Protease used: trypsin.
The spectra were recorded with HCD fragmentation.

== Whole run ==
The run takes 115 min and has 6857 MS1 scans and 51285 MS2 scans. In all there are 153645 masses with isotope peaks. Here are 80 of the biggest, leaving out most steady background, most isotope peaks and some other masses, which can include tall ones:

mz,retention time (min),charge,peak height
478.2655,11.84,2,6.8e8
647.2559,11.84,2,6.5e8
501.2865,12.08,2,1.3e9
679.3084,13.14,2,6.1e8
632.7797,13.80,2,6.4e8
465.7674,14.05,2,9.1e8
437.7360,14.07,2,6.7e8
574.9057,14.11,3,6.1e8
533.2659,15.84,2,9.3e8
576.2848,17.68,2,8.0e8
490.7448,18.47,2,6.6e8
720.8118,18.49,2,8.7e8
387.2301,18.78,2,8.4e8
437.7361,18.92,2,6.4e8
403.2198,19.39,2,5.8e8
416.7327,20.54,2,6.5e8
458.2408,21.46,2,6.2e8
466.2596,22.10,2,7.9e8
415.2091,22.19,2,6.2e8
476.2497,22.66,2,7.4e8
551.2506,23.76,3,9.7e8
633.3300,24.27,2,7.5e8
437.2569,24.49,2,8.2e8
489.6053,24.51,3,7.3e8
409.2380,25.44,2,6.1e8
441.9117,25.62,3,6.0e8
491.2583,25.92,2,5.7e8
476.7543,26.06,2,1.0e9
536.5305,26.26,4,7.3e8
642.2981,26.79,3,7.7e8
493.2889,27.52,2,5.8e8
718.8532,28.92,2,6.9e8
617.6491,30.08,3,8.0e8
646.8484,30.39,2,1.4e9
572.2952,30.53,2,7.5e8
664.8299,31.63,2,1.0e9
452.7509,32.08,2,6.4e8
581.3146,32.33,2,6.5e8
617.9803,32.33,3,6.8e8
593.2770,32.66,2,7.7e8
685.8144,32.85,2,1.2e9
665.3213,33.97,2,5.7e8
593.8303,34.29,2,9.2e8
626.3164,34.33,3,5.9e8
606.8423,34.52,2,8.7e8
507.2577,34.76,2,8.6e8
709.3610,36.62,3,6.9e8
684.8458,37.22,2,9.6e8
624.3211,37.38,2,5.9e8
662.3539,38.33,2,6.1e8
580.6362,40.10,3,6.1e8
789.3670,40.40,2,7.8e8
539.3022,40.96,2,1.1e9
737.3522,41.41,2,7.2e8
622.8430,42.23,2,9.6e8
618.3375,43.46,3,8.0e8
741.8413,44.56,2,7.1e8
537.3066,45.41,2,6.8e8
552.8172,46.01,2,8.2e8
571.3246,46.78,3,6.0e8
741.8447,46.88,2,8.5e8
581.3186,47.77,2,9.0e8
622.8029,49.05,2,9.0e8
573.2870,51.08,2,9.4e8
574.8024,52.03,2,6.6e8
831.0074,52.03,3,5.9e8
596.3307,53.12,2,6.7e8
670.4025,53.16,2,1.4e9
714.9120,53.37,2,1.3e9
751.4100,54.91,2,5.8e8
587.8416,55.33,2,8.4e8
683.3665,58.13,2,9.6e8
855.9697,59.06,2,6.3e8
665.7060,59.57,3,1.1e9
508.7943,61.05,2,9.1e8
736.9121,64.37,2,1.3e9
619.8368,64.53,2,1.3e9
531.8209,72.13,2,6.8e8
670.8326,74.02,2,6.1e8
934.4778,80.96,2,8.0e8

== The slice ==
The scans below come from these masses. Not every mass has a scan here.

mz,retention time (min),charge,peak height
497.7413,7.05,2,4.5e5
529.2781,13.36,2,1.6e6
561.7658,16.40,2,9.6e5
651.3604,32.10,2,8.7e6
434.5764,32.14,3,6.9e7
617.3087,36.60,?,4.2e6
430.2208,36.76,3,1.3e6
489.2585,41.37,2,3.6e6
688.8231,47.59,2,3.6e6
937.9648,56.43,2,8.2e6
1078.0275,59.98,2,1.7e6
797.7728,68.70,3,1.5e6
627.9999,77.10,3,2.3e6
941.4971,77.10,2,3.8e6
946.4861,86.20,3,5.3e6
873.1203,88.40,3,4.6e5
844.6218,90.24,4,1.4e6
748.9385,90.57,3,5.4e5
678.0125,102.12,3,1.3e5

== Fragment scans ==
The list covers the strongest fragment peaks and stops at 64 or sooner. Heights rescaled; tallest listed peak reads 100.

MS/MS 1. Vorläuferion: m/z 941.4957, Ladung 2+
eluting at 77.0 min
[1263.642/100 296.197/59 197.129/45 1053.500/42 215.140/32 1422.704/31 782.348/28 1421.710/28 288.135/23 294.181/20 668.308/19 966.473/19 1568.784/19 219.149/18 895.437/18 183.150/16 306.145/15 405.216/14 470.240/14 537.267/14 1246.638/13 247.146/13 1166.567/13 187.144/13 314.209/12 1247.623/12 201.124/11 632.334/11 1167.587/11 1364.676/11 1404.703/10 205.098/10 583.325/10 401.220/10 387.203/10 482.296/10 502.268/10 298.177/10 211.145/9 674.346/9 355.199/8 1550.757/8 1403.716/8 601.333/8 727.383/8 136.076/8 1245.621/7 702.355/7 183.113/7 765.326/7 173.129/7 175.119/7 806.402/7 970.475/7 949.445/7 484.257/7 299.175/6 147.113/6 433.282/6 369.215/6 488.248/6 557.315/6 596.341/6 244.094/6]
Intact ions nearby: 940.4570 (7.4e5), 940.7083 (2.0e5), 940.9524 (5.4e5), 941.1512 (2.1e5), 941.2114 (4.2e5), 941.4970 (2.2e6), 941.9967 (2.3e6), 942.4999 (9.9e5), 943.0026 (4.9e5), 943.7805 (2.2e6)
ID: LTVFGTPLSALNMNEFK (0.99)
Annotation: 147.11 is y1; 173.13 is TV-CO internal; 183.11 is TV-H2O internal; 183.15 is PL-CO internal; 187.14 is a2; 197.13 is b2-H2O; 201.12 is TV internal; 205.10 is FG internal; 211.15 is PL internal; 215.14 is b2; 219.15 is VF-CO internal; 244.09 is NE internal; 247.15 is VF internal; 288.14 is FGT-H2O internal; 294.18 is y2; 296.20 is b3-H2O; 298.18 is PLS internal; 306.15 is FGT internal; 314.21 is b3; 369.22 is GTPL internal; 405.22 is y3-H2O; 482.30 is PLSAL internal; 537.27 is y4; 596.34 is PLSALN internal; 601.33 is b6-H2O; 632.33 is y11++; 668.31 is y5; 702.36 is y13-H2O++; 765.33 is y6-NH3; 782.35 is y6; 895.44 is y7; 949.45 is y8-NH3; 966.47 is y8; 1053.50 is y9; 1245.62 is y11-H2O; 1263.64 is y11; 1364.68 is y12; 1403.72 is y13-H2O; 1404.70 is y13-NH3; 1421.71 is y13; 1422.70 is y13 13C; 1550.76 is y14-H2O; 1568.78 is y14

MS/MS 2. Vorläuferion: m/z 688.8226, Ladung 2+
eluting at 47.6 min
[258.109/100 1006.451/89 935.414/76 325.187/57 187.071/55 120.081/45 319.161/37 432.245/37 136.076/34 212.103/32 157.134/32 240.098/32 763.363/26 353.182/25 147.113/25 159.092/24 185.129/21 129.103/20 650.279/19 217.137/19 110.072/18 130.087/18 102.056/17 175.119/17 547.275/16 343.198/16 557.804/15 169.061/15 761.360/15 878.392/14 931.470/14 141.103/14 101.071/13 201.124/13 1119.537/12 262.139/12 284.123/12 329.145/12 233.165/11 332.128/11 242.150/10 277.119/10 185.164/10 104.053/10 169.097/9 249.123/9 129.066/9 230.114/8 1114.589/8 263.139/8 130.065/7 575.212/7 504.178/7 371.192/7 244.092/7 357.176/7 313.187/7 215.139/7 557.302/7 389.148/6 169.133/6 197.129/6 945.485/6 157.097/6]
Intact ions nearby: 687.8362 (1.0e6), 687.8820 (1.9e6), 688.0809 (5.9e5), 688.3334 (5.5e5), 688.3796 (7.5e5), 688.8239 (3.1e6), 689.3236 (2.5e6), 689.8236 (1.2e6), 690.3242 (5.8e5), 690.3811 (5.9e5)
ID: EGAIAGDLCDLGDK (0.99)
Annotation: 101.07 is GA-CO internal; 102.06 is a1; 129.07 is GA internal; 129.10 is y1-H2O; 130.09 is y1-NH3; 147.11 is y1; 157.13 is AI-CO internal; 169.06 is b2-H2O; 185.13 is AI internal; 187.07 is b2; 230.11 is a3; 240.10 is b3-H2O; 242.15 is GAI internal; 244.09 is AGD internal; 258.11 is b3; 262.14 is y2; 313.19 is GAIA internal; 319.16 is y3; 332.13 is DLC internal; 343.20 is a4; 353.18 is b4-H2O; 357.18 is IAGD internal; 371.19 is b4; 389.15 is GDLC internal; 432.25 is y4; 547.28 is y5; 650.28 is y6; 763.36 is y7; 878.39 is y8; 935.41 is y9; 1006.45 is y10; 1119.54 is y11

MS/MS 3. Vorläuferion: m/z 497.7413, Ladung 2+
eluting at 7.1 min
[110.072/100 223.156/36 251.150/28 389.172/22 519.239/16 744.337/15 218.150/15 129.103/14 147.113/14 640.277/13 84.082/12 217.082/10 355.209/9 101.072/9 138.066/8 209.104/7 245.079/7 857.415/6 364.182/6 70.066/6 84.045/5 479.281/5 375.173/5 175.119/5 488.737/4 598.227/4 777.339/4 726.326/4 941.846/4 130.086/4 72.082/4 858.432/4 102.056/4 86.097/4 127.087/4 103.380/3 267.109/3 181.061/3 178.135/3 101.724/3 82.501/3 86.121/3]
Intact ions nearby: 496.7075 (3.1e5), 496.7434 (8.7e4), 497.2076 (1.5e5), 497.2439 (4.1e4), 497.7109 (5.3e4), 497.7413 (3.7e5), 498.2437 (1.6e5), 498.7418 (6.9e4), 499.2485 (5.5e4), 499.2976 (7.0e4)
ID: HLMEEHAK (0.99)
Annotation: 84.05 is Imm-E-H2O; 84.08 is Imm-K-NH3; 86.10 is Imm-L/I; 102.06 is Imm-E; 110.07 is Imm-H; 129.10 is y1-H2O; 130.09 is y1-NH3; 147.11 is y1; 209.10 is HA internal; 218.15 is y2; 223.16 is a2; 251.15 is b2; 267.11 is EH internal; 355.21 is y3; 364.18 is b3-H2O; 389.17 is b6++; 488.74 is p-H2O++; 640.28 is b5; 726.33 is y6-H2O; 744.34 is y6; 777.34 is b6; 857.42 is y7

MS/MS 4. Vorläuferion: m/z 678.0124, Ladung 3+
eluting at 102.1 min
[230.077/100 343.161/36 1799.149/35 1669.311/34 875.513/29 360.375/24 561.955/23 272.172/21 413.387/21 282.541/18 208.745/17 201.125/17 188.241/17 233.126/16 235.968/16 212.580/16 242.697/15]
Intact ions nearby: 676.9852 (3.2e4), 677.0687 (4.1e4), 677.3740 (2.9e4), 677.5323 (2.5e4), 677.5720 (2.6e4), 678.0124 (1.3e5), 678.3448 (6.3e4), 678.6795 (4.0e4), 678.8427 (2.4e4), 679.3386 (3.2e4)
ID: unknown

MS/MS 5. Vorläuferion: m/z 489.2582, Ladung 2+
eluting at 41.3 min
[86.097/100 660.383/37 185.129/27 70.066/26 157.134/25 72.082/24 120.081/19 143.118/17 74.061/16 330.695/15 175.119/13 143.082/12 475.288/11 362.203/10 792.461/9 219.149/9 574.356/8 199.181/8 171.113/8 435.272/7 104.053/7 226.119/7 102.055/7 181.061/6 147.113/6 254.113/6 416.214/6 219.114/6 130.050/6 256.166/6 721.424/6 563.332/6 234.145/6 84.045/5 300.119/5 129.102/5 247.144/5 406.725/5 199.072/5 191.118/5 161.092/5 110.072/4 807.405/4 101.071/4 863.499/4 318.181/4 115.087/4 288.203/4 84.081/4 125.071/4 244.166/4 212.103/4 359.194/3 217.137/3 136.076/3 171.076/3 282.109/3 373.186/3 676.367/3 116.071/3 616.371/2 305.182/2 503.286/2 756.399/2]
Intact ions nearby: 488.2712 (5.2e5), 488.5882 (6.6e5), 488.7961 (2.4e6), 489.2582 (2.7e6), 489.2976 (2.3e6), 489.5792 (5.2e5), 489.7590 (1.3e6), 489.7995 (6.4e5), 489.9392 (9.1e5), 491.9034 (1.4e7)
ID: [Acetyl]-SSTPQFLR (0.99)
Annotation: 70.07 is Imm-P; 74.06 is Imm-T; 84.05 is Imm-Q-NH3; 86.10 is Imm-L/I; 101.07 is Imm-Q; 102.06 is a1; 120.08 is Imm-F; 130.05 is b1; 175.12 is y1; 199.07 is b2-H2O; 226.12 is PQ internal; 288.20 is y2; 300.12 is b3-H2O; 330.70 is y5++; 373.19 is PQF internal; 435.27 is y3; 563.33 is y4; 660.38 is y5
Apparently also in the isolation window: LAAFVLGASK (2+, m/z 488.80): 147.11 is y1; 185.13 is b2; 234.15 is y2; 256.17 is b3; 305.18 is y3; 362.20 is y4; 475.29 is y5; 574.36 is y6; 721.42 is y7; 792.46 is y8; 863.50 is y9

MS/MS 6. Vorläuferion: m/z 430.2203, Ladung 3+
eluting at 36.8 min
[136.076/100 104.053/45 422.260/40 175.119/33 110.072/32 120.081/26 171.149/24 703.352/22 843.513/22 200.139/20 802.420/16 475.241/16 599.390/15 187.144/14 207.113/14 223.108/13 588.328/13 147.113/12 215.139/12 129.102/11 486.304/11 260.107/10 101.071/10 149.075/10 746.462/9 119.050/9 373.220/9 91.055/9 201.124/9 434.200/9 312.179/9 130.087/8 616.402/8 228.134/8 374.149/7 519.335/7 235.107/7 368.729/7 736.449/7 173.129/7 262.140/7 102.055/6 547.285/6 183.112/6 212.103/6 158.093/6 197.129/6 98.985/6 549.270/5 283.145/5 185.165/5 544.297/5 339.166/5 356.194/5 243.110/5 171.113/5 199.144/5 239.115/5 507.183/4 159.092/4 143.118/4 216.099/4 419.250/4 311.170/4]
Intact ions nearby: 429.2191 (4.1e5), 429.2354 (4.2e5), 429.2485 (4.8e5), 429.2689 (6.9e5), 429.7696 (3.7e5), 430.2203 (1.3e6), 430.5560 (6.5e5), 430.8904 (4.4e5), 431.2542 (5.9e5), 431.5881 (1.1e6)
ID: MQNIVDIYHR (0.99)
Annotation: 101.07 is Imm-Q; 104.05 is Imm-M; 110.07 is Imm-H; 136.08 is Imm-Y; 158.09 is y1-NH3; 175.12 is y1; 260.11 is b2; 312.18 is y2; 356.19 is QNI internal; 374.15 is b3; 475.24 is y3; 588.33 is y4; 703.35 is y5; 802.42 is y6
Apparently also in the isolation window: VVSYTHLLPTR (3+, m/z 429.25): 199.14 is b2; 373.22 is y3; 486.30 is y4; 599.39 is y5; 736.45 is y6

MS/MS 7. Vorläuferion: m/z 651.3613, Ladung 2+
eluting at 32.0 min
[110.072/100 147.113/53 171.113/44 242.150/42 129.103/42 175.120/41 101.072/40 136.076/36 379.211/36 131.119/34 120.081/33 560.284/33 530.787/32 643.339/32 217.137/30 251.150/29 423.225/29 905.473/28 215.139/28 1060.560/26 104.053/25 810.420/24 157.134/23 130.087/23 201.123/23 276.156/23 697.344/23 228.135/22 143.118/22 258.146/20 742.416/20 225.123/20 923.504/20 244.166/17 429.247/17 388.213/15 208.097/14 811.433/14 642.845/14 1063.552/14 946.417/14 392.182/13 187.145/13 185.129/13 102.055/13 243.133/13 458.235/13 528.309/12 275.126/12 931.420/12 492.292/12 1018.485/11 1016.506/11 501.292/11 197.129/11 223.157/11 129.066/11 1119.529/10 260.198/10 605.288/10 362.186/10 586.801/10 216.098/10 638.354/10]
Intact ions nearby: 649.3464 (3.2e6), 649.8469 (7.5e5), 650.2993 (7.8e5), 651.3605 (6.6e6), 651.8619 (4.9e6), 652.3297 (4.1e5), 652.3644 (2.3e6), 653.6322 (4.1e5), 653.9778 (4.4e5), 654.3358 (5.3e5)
ID: IQHLIHHFEK (0.99)
Annotation: 101.07 is Imm-Q; 102.06 is Imm-E; 110.07 is Imm-H; 120.08 is Imm-F; 129.10 is y1-H2O; 130.09 is y1-NH3; 147.11 is y1; 225.12 is b2-NH3; 242.15 is b2; 258.15 is y2-H2O; 276.16 is y2; 362.19 is b3-NH3; 379.21 is b3; 423.23 is y3; 492.29 is b4; 501.29 is HLIH internal; 530.79 is y8++; 560.28 is y4; 642.85 is p-NH3++; 697.34 is y5; 810.42 is y6; 923.50 is y7; 1060.56 is y8

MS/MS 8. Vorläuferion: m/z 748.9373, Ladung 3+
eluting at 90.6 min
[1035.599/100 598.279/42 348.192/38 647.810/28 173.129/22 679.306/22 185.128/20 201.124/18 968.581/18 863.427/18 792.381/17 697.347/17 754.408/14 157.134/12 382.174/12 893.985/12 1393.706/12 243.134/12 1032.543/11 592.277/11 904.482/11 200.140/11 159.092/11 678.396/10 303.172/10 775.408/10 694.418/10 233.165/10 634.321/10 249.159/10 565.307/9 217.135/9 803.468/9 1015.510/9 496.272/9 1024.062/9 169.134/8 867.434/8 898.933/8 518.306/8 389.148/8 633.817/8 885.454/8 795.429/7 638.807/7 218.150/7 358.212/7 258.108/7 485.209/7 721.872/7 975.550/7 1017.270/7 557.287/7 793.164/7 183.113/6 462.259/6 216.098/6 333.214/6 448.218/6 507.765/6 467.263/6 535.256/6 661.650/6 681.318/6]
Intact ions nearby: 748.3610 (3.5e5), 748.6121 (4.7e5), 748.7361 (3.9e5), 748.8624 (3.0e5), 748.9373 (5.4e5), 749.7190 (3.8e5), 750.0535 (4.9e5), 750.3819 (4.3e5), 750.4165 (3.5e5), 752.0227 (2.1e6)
ID: no confident match

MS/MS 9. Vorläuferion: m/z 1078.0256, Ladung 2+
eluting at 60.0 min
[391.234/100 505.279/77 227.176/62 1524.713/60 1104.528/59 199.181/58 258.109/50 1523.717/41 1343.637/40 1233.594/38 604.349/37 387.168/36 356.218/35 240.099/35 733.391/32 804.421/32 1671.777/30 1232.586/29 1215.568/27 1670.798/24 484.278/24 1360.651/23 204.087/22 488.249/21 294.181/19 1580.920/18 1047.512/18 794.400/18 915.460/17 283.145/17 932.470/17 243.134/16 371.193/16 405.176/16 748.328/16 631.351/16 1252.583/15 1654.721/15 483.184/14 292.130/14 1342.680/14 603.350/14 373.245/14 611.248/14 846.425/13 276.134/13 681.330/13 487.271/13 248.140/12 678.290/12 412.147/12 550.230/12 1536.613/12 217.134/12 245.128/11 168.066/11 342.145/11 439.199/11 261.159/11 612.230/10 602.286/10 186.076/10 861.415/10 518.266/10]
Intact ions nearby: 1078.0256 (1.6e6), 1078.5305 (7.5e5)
ID: LIEQFYQQGDQAEVNPFK selected as M+1 (0.90)
Annotation: 199.18 is a2; 217.13 is PF-CO internal; 227.18 is b2; 240.10 is EQ-H2O internal; 243.13 is IE internal; 245.13 is PF internal; 248.14 is QF-CO internal; 258.11 is EQ internal; 276.13 is QF internal; 292.13 is YQ internal; 294.18 is y2; 356.22 is b3; 371.19 is IEQ internal; 387.17 is EQF-H2O internal; 391.23 is y3; 405.18 is EQF internal; 439.20 is QFY internal; 484.28 is b4; 488.25 is y4-NH3; 505.28 is y4; 603.35 is a5; 604.35 is y5; 631.35 is b5; 733.39 is y6; 794.40 is b6; 804.42 is y7; 915.46 is y8-NH3; 932.47 is y8; 1047.51 is y9; 1104.53 is y10; 1215.57 is y11-NH3; 1232.59 is y11; 1233.59 is y11 13C; 1343.64 is y12-NH3; 1360.65 is y12; 1523.72 is y13; 1524.71 is y13 13C; 1670.80 is y14

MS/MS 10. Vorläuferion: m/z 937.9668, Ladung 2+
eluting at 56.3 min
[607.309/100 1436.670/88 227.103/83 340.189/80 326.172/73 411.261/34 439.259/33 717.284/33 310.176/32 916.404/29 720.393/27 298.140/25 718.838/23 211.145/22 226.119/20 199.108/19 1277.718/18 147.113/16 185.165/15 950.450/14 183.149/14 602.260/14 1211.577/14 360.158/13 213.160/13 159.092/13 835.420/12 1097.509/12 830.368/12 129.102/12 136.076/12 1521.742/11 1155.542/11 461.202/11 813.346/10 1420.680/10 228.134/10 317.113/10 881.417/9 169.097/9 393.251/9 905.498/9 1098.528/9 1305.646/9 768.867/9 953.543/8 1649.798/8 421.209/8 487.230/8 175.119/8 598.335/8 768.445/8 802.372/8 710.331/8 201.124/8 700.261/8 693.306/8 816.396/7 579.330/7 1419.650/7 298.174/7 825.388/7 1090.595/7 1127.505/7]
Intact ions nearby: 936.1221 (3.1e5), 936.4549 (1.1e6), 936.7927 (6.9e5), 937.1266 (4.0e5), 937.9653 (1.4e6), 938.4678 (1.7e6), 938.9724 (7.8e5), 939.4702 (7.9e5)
ID: IPEVPQNFDDIPAEYK (0.99)
Annotation: 129.10 is y1-H2O; 136.08 is Imm-Y; 147.11 is y1; 169.10 is PA internal; 183.15 is a2; 199.11 is PE-CO internal; 211.15 is b2; 226.12 is PQ internal; 227.10 is PE internal; 298.14 is PAE internal; 310.18 is y2; 326.17 is PEV internal; 340.19 is b3; 411.26 is a4; 421.21 is y3-H2O; 439.26 is b4; 461.20 is PAEY internal; 487.23 is PQNF internal; 602.26 is PQNFD internal; 607.31 is y5; 710.33 is y12-NH3++; 717.28 is PQNFDD internal; 718.84 is y12++; 720.39 is y6; 835.42 is y7; 881.42 is y15++; 950.45 is y8; 1097.51 is y9; 1155.54 is b10; 1419.65 is y12-NH3; 1436.67 is y12

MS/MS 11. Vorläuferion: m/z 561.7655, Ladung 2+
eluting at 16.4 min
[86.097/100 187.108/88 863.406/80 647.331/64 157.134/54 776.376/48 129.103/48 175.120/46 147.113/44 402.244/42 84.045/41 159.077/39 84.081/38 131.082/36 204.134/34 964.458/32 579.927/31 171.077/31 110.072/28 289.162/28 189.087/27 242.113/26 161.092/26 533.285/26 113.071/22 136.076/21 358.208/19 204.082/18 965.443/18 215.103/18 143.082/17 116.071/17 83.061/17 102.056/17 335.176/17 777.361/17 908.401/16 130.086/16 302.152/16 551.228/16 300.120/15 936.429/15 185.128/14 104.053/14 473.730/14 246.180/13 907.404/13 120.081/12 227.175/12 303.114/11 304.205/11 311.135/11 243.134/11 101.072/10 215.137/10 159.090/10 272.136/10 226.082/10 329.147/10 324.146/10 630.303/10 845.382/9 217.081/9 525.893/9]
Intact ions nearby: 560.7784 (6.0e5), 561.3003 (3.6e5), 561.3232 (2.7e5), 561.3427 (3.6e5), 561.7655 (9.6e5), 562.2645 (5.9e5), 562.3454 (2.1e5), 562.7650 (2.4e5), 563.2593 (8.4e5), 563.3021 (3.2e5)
ID: ASTSENMLNR (0.99)
Annotation: 84.05 is Imm-E-H2O; 86.10 is Imm-L/I; 102.06 is Imm-E; 104.05 is Imm-M; 131.08 is a2; 159.08 is b2; 175.12 is y1; 242.11 is b3-H2O; 272.14 is y2-NH3; 289.16 is y2; 329.15 is b4-H2O; 402.24 is y3; 473.73 is y8-H2O++; 533.29 is y4; 630.30 is y5-NH3; 647.33 is y5; 776.38 is y6; 863.41 is y7; 964.46 is y8

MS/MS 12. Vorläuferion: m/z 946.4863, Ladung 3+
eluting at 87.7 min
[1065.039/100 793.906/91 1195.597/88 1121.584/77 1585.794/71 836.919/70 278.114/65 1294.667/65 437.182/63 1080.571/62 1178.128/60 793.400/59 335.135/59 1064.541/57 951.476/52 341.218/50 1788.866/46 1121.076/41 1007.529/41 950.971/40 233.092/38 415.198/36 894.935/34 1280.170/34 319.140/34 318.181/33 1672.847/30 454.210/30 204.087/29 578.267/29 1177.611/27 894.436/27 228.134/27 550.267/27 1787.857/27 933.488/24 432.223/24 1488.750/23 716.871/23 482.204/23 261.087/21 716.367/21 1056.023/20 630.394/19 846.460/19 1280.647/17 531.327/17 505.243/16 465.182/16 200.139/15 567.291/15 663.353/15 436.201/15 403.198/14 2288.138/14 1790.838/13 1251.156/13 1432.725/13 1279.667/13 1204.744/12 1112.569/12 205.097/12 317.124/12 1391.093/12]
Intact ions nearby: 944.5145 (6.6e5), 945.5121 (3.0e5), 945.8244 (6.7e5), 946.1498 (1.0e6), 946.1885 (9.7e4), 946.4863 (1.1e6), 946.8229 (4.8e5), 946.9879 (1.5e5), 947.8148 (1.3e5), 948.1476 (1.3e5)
ID: none found
Part of the spectrum fits: YNGFLINLIDSPGHVDFSSEVTAALR (3+, m/z 945.82): 278.11 is b2; 335.14 is b3; 482.20 is b4; 531.33 is y5; 630.39 is y6; 1080.57 is y10; 1195.60 is y11; 1294.67 is y12; 1488.75 is y14; 1585.79 is y15; 1787.86 is y17

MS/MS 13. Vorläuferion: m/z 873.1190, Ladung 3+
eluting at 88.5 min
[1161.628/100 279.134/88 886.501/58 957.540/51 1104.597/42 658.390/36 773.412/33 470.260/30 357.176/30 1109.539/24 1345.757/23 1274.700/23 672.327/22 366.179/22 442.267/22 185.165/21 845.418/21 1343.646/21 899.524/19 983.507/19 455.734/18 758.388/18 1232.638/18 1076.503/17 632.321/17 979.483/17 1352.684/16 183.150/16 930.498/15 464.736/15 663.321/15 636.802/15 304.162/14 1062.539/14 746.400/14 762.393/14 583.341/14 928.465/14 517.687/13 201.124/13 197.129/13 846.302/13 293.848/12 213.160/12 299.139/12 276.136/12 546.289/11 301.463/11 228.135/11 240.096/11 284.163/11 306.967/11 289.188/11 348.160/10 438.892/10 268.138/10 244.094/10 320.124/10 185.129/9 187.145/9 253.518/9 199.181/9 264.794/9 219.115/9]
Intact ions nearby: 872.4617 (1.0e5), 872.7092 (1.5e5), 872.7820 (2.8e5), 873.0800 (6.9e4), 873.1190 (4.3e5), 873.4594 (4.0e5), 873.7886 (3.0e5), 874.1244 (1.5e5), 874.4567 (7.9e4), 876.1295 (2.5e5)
ID: QHNIGPPTTYYAIGFALDQLLER (0.99)
Annotation: 185.13 is AI internal; 219.12 is FA internal; 228.14 is NI internal; 244.09 is DQ internal; 276.14 is GFA internal; 304.16 is y2; 357.18 is LDQ internal; 464.74 is b9-H2O++; 470.26 is y8-H2O++; 636.80 is b11++; 658.39 is y5; 663.32 is b12-H2O++; 672.33 is b12++; 746.40 is y13-NH3++; 773.41 is y6; 845.42 is b8; 886.50 is y7; 928.47 is b9-H2O; 957.54 is y8; 1104.60 is y9; 1109.54 is b10; 1161.63 is y10; 1274.70 is y11; 1343.65 is b12; 1345.76 is y12

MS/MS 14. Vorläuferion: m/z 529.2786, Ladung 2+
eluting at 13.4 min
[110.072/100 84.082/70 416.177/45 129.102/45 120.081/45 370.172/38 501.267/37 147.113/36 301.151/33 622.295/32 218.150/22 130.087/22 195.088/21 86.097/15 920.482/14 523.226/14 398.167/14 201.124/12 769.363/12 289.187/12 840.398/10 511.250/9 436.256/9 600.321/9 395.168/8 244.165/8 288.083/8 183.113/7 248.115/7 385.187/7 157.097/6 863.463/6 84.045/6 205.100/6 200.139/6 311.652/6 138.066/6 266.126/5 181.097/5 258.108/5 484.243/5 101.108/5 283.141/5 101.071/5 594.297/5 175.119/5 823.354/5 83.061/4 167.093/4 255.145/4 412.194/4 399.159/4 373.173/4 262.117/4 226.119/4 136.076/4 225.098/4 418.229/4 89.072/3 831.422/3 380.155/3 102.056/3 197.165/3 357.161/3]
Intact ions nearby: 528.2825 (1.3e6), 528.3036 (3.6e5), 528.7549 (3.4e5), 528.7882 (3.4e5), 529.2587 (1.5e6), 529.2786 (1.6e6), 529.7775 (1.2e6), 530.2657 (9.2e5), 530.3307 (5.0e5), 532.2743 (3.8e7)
ID: HGAEQVFAAK (0.99)
Annotation: 84.05 is Imm-E-H2O; 84.08 is Imm-K-NH3; 101.07 is Imm-Q; 101.11 is Imm-K; 102.06 is Imm-E; 110.07 is Imm-H; 120.08 is Imm-F; 129.10 is y1-H2O; 130.09 is y1-NH3; 147.11 is y1; 167.09 is a2; 195.09 is b2; 200.14 is y2-H2O; 201.12 is y2-NH3; 218.15 is y2; 248.12 is b3-H2O; 258.11 is EQ internal; 262.12 is b5++; 266.13 is b3; 289.19 is y3; 311.65 is b6++; 385.19 is b7++; 395.17 is b4; 412.19 is b8-NH3++; 436.26 is y4; 523.23 is b5; 594.30 is a6; 622.30 is b6; 769.36 is b7; 840.40 is b8; 863.46 is y8; 920.48 is y9

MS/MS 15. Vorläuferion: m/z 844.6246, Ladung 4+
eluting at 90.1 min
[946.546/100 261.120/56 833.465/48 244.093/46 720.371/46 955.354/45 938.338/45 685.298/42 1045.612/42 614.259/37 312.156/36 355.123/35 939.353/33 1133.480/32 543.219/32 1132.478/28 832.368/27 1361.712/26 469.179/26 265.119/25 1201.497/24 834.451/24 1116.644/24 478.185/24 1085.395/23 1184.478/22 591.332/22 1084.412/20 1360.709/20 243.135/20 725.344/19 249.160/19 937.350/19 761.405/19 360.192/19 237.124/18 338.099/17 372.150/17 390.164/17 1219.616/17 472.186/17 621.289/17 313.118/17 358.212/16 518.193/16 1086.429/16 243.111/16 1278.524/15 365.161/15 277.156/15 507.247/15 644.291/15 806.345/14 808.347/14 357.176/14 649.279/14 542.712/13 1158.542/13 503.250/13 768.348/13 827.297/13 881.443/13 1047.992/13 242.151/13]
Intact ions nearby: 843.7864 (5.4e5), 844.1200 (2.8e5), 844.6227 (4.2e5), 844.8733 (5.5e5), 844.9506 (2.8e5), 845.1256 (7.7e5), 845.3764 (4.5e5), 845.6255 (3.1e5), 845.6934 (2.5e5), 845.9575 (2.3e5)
ID: QSSC[Carbamidomethyl]YSNQFVPVDC[Carbamidomethyl]AAAFGNEYITYIENQ (0.60)
Annotation: 243.11 is y2-H2O; 244.09 is y2-NH3; 261.12 is y2; 312.16 is PVD internal; 357.18 is IEN internal; 372.15 is y3-H2O; 390.16 is y3; 472.19 is PVDC[Carbamidomethyl] internal; 503.25 is y4; 507.25 is EYIT internal; 614.26 is PVDC[Carbamidomethyl]AA internal; 649.28 is y5-NH3; 827.30 is b7; 937.35 is b8-H2O; 938.34 is b8-NH3; 955.35 is b8; 1084.41 is b9-H2O; 1085.40 is b9-NH3; 1184.48 is b10-NH3; 1201.50 is b10

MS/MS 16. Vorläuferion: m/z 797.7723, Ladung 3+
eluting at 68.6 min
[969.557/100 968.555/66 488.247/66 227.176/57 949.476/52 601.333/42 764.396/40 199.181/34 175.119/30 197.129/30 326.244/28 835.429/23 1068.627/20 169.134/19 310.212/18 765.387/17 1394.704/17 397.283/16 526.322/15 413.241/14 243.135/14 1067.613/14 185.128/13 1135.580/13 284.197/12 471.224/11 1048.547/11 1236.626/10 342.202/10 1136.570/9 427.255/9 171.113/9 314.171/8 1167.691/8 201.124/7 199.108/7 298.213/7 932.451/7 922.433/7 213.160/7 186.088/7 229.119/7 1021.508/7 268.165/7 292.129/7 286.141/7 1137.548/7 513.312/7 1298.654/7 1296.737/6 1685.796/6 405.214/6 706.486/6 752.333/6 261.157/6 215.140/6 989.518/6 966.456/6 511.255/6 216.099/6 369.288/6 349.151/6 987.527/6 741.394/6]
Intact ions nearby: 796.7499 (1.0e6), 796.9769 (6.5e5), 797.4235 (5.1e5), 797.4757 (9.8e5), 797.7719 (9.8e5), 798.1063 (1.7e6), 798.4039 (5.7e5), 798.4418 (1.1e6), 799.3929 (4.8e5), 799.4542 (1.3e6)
ID: ILVAPVIYQGTTSVNAYLPTDR (0.99)
Annotation: 169.13 is PV-CO internal; 171.11 is VA internal; 175.12 is y1; 186.09 is QG internal; 197.13 is PV internal; 199.11 is PT internal; 199.18 is a2; 213.16 is LV internal; 227.18 is b2; 268.17 is VAP internal; 284.20 is LVA internal; 292.13 is YQ internal; 310.21 is PVI internal; 326.24 is b3; 349.15 is YQG internal; 369.29 is a4; 397.28 is b4; 405.21 is IYQ internal; 471.22 is y4-NH3; 488.25 is y4; 601.33 is y5; 706.49 is b7; 764.40 is y6; 835.43 is y7; 932.45 is y8-NH3; 949.48 is y8; 989.52 is y18-NH3++; 1048.55 is y9; 1135.58 is y10; 1236.63 is y11; 1394.70 is y13; 1685.80 is y15

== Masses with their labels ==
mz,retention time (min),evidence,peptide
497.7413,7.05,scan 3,HLMEEHAK
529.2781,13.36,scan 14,HGAEQVFAAK
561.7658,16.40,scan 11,ASTSENMLNR
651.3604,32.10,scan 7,IQHLIHHFEK
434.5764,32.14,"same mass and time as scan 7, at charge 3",IQHLIHHFEK
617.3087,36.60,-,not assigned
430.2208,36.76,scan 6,MQNIVDIYHR
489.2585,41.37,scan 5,[Acetyl]-SSTPQFLR
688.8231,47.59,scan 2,EGAIAGDLCDLGDK
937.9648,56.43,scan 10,IPEVPQNFDDIPAEYK
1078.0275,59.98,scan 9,LIEQFYQQGDQAEVNPFK selected as M+1
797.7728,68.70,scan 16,ILVAPVIYQGTTSVNAYLPTDR
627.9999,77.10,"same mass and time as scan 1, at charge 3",LTVFGTPLSALNMNEFK
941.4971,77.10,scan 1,LTVFGTPLSALNMNEFK
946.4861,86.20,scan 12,not assigned
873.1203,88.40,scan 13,QHNIGPPTTYYAIGFALDQLLER
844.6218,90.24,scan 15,QSSC[Carbamidomethyl]YSNQFVPVDC[Carbamidomethyl]AAAFGNEYITYIENQ (uncertain)
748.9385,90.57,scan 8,not assigned
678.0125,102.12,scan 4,not assigned